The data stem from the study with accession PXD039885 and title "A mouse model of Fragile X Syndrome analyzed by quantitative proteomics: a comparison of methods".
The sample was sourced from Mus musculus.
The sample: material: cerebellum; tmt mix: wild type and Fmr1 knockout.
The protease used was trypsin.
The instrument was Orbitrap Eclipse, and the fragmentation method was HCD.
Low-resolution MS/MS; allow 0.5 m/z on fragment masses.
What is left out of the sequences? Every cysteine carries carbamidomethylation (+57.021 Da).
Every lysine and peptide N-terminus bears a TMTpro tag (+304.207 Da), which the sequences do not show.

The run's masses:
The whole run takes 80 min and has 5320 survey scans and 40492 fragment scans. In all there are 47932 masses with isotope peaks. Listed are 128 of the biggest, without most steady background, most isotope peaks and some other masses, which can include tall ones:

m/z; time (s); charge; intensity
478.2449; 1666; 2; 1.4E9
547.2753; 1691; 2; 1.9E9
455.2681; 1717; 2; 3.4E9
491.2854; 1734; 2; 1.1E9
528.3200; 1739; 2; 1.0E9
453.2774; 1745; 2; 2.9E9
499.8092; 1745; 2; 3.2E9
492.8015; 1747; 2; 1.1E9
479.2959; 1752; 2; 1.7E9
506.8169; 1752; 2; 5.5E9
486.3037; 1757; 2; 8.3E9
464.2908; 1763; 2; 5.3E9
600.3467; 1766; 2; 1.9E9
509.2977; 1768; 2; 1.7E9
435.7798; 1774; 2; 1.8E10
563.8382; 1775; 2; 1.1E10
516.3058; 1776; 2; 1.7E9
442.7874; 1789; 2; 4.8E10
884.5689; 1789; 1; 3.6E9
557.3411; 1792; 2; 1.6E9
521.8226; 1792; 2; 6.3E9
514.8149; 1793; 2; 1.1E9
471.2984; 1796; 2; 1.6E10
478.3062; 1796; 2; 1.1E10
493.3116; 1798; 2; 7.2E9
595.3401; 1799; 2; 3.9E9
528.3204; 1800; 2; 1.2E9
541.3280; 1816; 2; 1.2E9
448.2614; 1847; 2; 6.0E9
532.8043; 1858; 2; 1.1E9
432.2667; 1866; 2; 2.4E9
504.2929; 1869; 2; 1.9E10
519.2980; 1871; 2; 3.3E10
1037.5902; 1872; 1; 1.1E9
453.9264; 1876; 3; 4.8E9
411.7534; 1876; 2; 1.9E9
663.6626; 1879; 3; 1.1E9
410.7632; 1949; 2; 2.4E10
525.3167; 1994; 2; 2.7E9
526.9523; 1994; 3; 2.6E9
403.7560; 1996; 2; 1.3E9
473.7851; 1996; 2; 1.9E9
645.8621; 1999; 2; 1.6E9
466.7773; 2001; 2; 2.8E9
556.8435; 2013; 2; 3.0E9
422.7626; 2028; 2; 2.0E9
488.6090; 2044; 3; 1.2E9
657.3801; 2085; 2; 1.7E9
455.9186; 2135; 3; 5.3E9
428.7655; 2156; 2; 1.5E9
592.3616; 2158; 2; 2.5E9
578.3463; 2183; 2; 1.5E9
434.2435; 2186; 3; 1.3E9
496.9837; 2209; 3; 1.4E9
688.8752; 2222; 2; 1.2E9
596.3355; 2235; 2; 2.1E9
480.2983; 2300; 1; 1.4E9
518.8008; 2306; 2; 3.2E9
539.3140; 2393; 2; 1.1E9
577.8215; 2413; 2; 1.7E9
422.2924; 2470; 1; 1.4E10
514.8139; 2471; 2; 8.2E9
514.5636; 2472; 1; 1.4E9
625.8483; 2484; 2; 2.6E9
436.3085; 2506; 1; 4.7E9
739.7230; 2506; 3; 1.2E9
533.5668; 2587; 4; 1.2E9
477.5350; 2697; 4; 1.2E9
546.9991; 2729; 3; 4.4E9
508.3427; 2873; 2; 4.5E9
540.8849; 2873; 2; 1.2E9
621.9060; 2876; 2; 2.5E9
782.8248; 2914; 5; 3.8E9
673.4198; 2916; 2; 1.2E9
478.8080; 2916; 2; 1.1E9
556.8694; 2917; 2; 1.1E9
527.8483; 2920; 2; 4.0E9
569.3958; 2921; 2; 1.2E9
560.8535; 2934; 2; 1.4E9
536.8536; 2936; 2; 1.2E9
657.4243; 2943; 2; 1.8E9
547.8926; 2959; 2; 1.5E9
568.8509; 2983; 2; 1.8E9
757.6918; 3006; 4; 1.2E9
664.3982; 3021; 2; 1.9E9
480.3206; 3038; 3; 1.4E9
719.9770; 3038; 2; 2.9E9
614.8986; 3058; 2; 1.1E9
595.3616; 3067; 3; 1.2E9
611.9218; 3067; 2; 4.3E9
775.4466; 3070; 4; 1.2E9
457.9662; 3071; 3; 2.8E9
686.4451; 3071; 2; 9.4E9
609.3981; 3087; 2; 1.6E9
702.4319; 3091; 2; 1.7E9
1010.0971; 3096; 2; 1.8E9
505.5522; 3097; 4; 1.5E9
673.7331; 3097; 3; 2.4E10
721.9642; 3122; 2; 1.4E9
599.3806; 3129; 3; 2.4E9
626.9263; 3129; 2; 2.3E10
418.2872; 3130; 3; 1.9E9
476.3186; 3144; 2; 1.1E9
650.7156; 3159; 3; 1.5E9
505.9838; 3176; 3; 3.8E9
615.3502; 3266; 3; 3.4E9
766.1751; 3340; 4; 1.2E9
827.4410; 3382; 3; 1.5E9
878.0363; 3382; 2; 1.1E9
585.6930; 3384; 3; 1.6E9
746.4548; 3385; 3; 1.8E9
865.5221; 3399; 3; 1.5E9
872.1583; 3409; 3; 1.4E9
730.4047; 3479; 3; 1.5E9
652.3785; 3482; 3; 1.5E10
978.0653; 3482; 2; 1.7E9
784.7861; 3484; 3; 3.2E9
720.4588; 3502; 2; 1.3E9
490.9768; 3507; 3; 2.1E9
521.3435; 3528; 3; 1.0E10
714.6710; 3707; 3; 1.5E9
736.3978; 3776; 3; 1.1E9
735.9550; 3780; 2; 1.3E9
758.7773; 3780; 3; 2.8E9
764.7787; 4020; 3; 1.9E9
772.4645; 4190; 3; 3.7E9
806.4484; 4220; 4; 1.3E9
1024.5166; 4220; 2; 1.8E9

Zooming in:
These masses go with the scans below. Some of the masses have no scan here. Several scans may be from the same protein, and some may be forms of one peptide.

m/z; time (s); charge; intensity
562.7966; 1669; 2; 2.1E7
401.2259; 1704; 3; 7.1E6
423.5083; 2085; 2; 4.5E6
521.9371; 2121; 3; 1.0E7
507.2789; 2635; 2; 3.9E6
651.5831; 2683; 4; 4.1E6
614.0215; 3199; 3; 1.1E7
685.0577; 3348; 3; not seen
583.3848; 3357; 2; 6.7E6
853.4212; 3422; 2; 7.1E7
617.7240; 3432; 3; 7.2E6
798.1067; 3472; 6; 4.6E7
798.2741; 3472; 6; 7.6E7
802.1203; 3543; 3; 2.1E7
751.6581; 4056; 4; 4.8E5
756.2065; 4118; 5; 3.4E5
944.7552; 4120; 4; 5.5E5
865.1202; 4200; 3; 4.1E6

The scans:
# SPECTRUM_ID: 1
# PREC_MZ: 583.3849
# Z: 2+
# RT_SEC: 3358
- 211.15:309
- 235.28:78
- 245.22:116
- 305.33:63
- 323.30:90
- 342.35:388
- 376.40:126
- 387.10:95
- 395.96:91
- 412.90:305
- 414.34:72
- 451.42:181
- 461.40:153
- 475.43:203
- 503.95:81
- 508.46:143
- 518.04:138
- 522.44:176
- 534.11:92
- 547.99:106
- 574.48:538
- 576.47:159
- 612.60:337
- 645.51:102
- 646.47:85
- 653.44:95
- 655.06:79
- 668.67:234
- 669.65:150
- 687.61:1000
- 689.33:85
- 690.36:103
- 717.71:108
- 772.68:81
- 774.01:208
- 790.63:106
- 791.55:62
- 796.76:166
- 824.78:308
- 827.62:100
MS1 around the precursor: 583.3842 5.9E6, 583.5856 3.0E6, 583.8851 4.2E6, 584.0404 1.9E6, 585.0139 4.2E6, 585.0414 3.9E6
Peptide call: AVVLHPLL (high, 99%)
Ion assignments: [(245.22, "y2"), (342.35, "y3"), (376.40, "b1"), (395.96, "y7(2+)"), (412.90, "b5(2+)"), (461.40, "b6(2+) or y4-H2O"), (475.43, "b2"), (518.04, "b7(2+)"), (687.61, "b4"), (790.63, "y7"), (791.55, "y7 M+1"), (824.78, "b5")]

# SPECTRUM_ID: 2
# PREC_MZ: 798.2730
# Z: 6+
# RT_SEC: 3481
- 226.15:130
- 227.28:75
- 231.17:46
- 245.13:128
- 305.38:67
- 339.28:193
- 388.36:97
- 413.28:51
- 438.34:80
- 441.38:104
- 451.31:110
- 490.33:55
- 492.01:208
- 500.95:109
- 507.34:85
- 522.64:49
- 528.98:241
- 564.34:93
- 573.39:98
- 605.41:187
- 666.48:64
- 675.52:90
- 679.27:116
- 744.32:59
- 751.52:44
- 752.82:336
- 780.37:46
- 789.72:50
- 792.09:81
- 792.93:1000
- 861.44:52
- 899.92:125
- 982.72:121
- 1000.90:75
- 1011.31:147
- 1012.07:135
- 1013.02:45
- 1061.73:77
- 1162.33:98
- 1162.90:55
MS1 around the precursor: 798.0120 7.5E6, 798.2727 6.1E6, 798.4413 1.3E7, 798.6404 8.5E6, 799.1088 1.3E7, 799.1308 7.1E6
Peptide call: AASAFFTYVSLNQEGKPM[Oxidation]PVPQLVPETEDEKK selected as M+1 (fairly high, 85%)
Ion assignments: [(451.31, "y1"), (500.95, "b7(2+)"), (605.41, "b4"), (675.52, "b10(2+)"), (744.32, "y7(2+)"), (752.82, "b5"), (792.93, "y8(2+)"), (899.92, "b6"), (982.72, "b7-H2O"), (1000.90, "b7"), (1011.31, "y12(2+)"), (1162.33, "b16(2+)")]

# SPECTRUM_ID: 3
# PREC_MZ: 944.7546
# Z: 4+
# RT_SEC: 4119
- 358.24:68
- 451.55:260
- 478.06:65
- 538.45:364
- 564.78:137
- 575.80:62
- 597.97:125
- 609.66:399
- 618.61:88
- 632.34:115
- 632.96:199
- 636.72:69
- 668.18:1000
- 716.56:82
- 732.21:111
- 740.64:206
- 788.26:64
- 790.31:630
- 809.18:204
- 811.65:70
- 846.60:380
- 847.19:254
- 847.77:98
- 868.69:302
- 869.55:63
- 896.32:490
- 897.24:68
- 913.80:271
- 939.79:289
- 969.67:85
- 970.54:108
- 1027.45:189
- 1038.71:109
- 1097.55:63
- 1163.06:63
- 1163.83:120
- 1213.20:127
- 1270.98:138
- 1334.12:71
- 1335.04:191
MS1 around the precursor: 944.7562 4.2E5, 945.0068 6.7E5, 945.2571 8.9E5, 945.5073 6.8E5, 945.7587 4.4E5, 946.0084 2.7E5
Peptide call: RVSM[Oxidation]ELGGLAPFIVFDSANVDQAVAGAMASK (high, 99%)
Ion assignments: [(451.55, "y1"), (538.45, "y2"), (609.66, "y3"), (668.18, "b10(2+)"), (716.56, "b11(2+)"), (740.64, "y4"), (790.31, "b12(2+)"), (811.65, "y5"), (846.60, "b13(2+)"), (868.69, "y6"), (869.55, "y6 M+1"), (896.32, "b14(2+)"), (939.79, "y7"), (969.67, "b15(2+)"), (1027.45, "b16(2+)"), (1038.71, "y8"), (1097.55, "b18-H2O(2+)")]

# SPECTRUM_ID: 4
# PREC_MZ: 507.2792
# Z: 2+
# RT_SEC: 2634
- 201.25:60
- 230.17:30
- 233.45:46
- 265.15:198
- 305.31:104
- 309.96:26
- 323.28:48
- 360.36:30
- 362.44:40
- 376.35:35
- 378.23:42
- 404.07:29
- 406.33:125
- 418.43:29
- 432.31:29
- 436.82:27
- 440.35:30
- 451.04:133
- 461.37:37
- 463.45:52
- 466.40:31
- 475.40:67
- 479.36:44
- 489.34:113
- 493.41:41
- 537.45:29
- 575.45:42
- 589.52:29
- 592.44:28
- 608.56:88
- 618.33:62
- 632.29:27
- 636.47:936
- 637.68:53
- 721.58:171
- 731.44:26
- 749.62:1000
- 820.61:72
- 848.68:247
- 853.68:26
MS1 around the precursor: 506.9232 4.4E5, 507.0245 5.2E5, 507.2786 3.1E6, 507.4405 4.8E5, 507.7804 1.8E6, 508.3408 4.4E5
Peptide call: unidentified

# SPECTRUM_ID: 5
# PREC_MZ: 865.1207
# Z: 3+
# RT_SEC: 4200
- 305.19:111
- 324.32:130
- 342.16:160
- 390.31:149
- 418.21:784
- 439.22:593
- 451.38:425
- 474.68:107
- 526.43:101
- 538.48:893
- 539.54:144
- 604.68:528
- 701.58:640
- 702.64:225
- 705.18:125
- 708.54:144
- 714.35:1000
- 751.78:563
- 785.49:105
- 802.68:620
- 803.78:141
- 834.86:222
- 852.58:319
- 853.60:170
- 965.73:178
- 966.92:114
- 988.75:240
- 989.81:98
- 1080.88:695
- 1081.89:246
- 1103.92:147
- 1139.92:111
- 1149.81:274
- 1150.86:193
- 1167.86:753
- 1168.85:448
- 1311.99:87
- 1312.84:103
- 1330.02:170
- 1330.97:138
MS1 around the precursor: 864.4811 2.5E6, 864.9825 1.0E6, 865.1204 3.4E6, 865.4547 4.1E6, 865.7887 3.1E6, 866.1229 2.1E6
Peptide call: LWFTLDSPPEDWTYSK (high, 99%)
Ion assignments: [(451.38, "y1"), (538.48, "y2"), (539.54, "y2 M+1"), (604.68, "b2"), (701.58, "y3"), (702.64, "y3 M+1"), (705.18, "y9-H2O(2+)"), (714.35, "y9(2+)"), (751.78, "b3"), (785.49, "y4-NH3"), (802.68, "y4"), (852.58, "b4"), (853.60, "b4 M+1"), (965.73, "b5"), (966.92, "b5 M+1"), (988.75, "y5"), (989.81, "y5 M+1"), (1080.88, "b6"), (1081.89, "b6 M+1"), (1103.92, "y6"), (1139.92, "a7"), (1149.81, "b7-H2O"), (1150.86, "b7-H2O M+1"), (1167.86, "b7"), (1168.85, "b7 M+1"), (1312.84, "y8-NH3"), (1330.02, "y8"), (1330.97, "y8 M+1")]

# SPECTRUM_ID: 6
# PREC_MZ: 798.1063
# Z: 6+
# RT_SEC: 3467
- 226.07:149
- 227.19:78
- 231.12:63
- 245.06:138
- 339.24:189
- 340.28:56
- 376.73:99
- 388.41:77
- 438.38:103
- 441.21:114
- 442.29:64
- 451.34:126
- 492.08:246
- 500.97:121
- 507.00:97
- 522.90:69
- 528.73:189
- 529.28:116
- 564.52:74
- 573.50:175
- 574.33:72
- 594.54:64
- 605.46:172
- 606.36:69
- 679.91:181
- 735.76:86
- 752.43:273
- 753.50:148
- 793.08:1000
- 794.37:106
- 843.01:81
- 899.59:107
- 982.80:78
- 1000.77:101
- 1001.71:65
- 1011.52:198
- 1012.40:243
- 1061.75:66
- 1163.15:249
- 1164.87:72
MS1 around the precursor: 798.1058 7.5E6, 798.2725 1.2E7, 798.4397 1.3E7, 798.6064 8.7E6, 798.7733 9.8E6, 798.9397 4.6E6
Peptide call: AASAFFTYVSLNQEGKPM[Oxidation]PVPQLVPETEDEKK (fairly high, 90%)
Ion assignments: [(451.34, "y1"), (500.97, "b7(2+)"), (507.00, "y3(2+)"), (564.52, "y4(2+)"), (605.46, "b4"), (606.36, "b4 M+1"), (752.43, "b5"), (753.50, "b5 M+1"), (899.59, "b6"), (1000.77, "b7"), (1001.71, "b7 M+1")]

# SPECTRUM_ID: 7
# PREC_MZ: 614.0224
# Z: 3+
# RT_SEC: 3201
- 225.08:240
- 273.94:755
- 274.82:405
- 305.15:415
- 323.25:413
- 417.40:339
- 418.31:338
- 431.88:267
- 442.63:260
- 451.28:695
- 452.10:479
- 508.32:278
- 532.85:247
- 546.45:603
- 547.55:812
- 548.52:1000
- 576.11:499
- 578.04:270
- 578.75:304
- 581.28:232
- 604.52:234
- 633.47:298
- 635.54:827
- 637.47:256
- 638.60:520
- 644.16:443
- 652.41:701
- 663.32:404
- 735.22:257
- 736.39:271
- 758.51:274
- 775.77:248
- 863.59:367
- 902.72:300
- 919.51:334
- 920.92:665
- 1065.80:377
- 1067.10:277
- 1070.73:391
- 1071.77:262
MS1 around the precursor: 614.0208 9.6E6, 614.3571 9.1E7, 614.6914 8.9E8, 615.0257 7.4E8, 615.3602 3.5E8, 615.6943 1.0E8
Peptide call: no reliable match

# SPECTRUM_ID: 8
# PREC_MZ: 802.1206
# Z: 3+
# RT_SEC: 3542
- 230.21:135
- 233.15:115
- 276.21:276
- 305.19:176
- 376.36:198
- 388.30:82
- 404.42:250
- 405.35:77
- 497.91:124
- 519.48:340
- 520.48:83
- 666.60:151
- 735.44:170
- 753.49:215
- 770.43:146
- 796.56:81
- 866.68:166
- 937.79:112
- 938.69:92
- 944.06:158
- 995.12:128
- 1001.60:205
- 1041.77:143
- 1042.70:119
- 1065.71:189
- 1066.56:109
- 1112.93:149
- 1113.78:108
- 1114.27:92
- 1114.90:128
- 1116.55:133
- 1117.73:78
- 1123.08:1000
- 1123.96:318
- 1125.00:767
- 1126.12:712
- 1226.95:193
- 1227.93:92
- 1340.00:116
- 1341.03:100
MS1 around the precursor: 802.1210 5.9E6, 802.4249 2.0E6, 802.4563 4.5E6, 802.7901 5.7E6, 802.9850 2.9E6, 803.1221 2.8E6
Peptide call: VDFSLAGALNAGFKETR (high, 99%)
Ion assignments: [(276.21, "y2"), (376.36, "a1"), (388.30, "y3-NH3"), (404.42, "b1"), (519.48, "b2"), (520.48, "b2 M+1"), (666.60, "b3"), (735.44, "b4-H2O"), (753.49, "b4"), (770.43, "y12(2+)"), (796.56, "parent-H2O(3+)"), (866.68, "b5"), (937.79, "b6"), (1041.77, "y6"), (1042.70, "y6 M+1"), (1065.71, "b8"), (1066.56, "b8 M+1"), (1112.93, "y7"), (1113.78, "y7 M+1"), (1226.95, "y8"), (1227.93, "y8 M+1"), (1340.00, "y9"), (1341.03, "y9 M+1")]

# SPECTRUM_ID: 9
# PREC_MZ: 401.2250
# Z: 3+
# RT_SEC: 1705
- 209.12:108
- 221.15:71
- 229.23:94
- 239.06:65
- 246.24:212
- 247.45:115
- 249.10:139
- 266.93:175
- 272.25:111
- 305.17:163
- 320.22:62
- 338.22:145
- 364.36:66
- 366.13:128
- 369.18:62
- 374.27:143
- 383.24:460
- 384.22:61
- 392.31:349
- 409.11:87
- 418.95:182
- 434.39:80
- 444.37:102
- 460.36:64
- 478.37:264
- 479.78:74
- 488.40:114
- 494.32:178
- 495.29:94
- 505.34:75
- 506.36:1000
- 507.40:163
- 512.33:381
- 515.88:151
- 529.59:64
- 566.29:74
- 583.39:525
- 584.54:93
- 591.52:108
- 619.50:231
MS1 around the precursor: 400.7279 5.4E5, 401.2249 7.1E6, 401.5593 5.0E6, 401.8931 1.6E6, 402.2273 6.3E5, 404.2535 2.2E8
Peptide call: SNLAEHAR (high, 99%)
Ion assignments: [(229.23, "y2-NH3"), (246.24, "y2"), (364.36, "a1"), (383.24, "y3"), (384.22, "y3 M+1"), (392.31, "b1"), (478.37, "a2"), (494.32, "y4-H2O"), (505.34, "b7-H2O(2+)"), (506.36, "b2"), (507.40, "b2 M+1"), (512.33, "y4"), (566.29, "y5-NH3"), (583.39, "y5"), (584.54, "y5 M+1"), (591.52, "a3"), (619.50, "b3")]

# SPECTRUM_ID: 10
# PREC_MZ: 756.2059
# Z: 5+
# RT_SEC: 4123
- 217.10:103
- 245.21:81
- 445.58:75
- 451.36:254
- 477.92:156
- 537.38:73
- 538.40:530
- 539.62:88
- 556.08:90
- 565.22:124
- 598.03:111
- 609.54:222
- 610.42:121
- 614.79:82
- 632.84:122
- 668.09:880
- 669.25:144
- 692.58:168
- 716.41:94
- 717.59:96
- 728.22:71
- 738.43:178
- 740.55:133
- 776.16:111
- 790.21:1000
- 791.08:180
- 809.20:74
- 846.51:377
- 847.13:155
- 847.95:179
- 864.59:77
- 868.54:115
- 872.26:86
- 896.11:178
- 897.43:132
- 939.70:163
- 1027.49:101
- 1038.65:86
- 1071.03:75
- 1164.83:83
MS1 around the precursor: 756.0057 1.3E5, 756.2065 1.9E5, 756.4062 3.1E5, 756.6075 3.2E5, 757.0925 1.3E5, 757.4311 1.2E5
Peptide call: RVSM[Oxidation]ELGGLAPFIVFDSANVDQAVAGAMASK selected as M+1 (high, 98%)
Ion assignments: [(451.36, "y1"), (538.40, "y2"), (609.54, "y3"), (668.09, "b10(2+)"), (716.41, "b11(2+)"), (740.55, "y4"), (790.21, "b12(2+)"), (846.51, "b13(2+)"), (868.54, "y6"), (896.11, "b14(2+)"), (939.70, "y7"), (1027.49, "b16(2+)"), (1038.65, "y8"), (1071.03, "b17(2+)")]

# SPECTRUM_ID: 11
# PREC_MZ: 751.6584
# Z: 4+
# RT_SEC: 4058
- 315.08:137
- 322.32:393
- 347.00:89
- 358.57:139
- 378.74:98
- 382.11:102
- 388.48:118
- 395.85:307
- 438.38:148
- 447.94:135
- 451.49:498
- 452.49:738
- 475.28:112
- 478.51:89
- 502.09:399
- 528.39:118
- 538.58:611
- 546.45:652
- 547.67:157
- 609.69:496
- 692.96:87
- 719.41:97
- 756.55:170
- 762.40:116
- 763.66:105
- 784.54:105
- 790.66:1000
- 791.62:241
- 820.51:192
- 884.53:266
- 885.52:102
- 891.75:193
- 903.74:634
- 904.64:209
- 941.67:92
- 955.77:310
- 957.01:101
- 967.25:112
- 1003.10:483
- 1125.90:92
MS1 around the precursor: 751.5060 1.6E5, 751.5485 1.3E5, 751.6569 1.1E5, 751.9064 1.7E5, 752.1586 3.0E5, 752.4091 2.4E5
Against scan 3, the neutral mass is about 772.38 Da lighter. The peaks in common include that scan's y1, y2 and y3.
Peptide call: GLAPFIVFDSANVDQAVAGAM[Oxidation]ASK (high, 99%)
Ion assignments: [(451.49, "y1"), (478.51, "y7(2+)"), (502.09, "b7(2+)"), (538.58, "y2"), (546.45, "b3"), (609.69, "y3"), (756.55, "y4"), (790.66, "b5"), (884.53, "y6"), (885.52, "y6 M+1"), (903.74, "b6"), (904.64, "b6 M+1"), (955.77, "y7"), (1125.90, "y9")]

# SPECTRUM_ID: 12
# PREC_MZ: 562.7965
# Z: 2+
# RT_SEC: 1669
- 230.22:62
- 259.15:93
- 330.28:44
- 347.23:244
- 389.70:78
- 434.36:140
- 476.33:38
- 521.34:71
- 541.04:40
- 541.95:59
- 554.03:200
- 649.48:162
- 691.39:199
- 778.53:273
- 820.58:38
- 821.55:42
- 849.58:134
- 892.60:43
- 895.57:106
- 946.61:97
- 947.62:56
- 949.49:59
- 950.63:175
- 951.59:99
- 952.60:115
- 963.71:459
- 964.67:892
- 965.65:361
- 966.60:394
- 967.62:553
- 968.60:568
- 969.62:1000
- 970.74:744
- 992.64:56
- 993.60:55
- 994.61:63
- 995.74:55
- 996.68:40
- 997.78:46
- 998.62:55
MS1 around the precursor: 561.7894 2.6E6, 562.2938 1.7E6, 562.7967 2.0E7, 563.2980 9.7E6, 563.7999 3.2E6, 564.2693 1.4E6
Peptide call: ESQEATR (high, 99%)
Ion assignments: [(259.15, "y2-NH3"), (330.28, "y3-NH3"), (347.23, "y3"), (434.36, "b1"), (476.33, "y4"), (521.34, "b2"), (554.03, "parent-H2O(2+)"), (649.48, "b3"), (691.39, "y6"), (778.53, "b4"), (821.55, "a5"), (849.58, "b5"), (950.63, "b6"), (951.59, "b6 M+1")]

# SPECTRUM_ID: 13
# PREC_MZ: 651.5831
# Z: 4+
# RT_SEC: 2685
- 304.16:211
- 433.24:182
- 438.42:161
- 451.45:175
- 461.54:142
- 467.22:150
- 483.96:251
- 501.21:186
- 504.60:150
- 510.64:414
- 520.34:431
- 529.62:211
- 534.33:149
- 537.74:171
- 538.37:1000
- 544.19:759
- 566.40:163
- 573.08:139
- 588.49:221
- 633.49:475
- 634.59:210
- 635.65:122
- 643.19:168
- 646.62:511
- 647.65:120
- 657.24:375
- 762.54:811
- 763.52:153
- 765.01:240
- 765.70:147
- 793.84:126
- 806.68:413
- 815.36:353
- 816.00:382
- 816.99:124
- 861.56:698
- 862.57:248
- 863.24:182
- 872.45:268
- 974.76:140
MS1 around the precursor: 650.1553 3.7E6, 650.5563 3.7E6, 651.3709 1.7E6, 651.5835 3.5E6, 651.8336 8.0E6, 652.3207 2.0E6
Peptide call: LIDERDEHSETIVELSEER (high, 99%)
Ion assignments: [(304.16, "y2"), (433.24, "y3"), (510.64, "b10(3+)"), (520.34, "y4"), (538.37, "y9(2+)"), (544.19, "b11(3+)"), (588.49, "b7(2+)"), (633.49, "y5"), (634.59, "y5 M+1"), (646.62, "y11(2+) or b3"), (657.24, "b8(2+)"), (762.54, "y6"), (763.52, "y6 M+1"), (765.01, "b10(2+)"), (806.68, "b11-H2O(2+)"), (815.36, "b11(2+)"), (861.56, "y7"), (862.57, "y7 M+1"), (863.24, "b12-H2O(2+)"), (974.76, "y8")]

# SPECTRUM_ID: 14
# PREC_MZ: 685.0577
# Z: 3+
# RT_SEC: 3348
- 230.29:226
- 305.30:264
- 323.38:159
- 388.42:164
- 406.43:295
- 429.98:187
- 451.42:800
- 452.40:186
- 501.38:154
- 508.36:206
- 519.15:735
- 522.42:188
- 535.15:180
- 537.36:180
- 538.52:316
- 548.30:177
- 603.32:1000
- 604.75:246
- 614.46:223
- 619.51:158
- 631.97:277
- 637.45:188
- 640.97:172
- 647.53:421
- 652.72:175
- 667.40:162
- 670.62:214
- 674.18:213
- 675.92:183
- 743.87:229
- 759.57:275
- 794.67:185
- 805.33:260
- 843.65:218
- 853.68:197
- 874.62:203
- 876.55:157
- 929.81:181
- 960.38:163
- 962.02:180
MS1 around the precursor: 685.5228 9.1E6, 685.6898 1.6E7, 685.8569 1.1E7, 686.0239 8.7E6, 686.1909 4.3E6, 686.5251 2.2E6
Peptide call: LGGLNVAYSPYYK (low, 55%)
Ion assignments: [(429.98, "b6(2+)"), (451.42, "y1"), (452.40, "y1 M+1"), (614.46, "y2"), (647.53, "y8(2+)"), (759.57, "b5"), (874.62, "y4"), (929.81, "b7")]

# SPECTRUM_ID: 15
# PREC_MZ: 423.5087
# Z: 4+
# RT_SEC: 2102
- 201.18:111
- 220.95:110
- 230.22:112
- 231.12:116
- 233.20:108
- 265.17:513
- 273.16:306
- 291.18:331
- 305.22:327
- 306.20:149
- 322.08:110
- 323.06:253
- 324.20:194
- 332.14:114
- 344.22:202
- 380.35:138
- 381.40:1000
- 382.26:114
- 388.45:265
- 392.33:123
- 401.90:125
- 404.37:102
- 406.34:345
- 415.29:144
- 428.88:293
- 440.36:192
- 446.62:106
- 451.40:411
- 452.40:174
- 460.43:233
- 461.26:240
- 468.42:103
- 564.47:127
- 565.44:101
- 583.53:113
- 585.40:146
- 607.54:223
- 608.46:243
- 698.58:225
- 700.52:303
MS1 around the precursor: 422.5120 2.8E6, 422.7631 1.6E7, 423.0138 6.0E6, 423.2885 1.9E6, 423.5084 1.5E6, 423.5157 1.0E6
Peptide call: no confident match

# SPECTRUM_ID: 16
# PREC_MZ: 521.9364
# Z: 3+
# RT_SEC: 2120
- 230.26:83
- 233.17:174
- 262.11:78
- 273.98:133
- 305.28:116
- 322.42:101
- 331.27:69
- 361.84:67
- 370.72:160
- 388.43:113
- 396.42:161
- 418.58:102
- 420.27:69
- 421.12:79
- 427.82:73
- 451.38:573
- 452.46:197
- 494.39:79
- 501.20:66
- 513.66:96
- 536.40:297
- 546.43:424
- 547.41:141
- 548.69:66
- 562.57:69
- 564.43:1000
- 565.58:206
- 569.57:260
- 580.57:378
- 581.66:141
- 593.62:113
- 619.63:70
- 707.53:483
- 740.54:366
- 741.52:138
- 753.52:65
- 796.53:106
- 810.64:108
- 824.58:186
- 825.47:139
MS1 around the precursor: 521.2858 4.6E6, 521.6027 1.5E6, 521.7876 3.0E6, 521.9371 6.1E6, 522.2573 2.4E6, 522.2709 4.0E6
Peptide call: DGSPYCEK (high, 99%)
Ion assignments: [(322.42, "b4-H2O(2+)"), (331.27, "b4(2+)"), (420.27, "b1"), (451.38, "y1"), (501.20, "y5(2+)"), (536.40, "a3"), (546.43, "b3-H2O"), (547.41, "b3-H2O M+1"), (562.57, "y2-H2O"), (564.43, "b3"), (565.58, "b3 M+1"), (580.57, "y2"), (581.66, "y2 M+1"), (740.54, "y3"), (741.52, "y3 M+1"), (824.58, "b5")]

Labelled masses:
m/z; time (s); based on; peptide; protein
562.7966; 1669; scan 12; ESQEATR; Ccdc88a
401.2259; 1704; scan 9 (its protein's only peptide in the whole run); SNLAEHAR; Znf771 (rests on one peptide)
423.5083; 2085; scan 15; unknown; -
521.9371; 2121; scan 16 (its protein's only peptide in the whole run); DGSPYCEK; Ablim1 (rests on one peptide)
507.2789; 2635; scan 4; unknown; -
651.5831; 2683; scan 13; LIDERDEHSETIVELSEER; Ccdc88a
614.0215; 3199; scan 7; unknown; -
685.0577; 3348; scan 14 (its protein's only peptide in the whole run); LGGLNVAYSPYYK (uncertain); Arel1, if the peptide is right (rests on one peptide)
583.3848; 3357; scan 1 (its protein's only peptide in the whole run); AVVLHPLL; Plrg1 (rests on one peptide)
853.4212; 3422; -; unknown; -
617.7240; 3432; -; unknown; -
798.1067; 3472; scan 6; AASAFFTYVSLNQEGKPM[Oxidation]PVPQLVPETEDEKK; Acot7
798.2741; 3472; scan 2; AASAFFTYVSLNQEGKPM[Oxidation]PVPQLVPETEDEKK selected as M+1; Acot7
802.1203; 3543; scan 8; VDFSLAGALNAGFKETR; Gfap
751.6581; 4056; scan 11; GLAPFIVFDSANVDQAVAGAM[Oxidation]ASK; Aldh5a1
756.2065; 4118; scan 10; RVSM[Oxidation]ELGGLAPFIVFDSANVDQAVAGAMASK selected as M+1; Aldh5a1
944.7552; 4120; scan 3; RVSM[Oxidation]ELGGLAPFIVFDSANVDQAVAGAMASK; Aldh5a1
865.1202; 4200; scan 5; LWFTLDSPPEDWTYSK; Cyb5r1

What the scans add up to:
- Scans 3, 10 and 11: 2 peptides of Succinate-semialdehyde dehydrogenase, mitochondrial (Aldh5a1, Q8BWF0). These scans cover residues 290-320 of its 523 residues.
- Scans 12 and 13: 2 peptides of Girdin (Ccdc88a, Q5SNZ0). These scans cover residues 200-218 and 1033-1039 of its 1873 residues.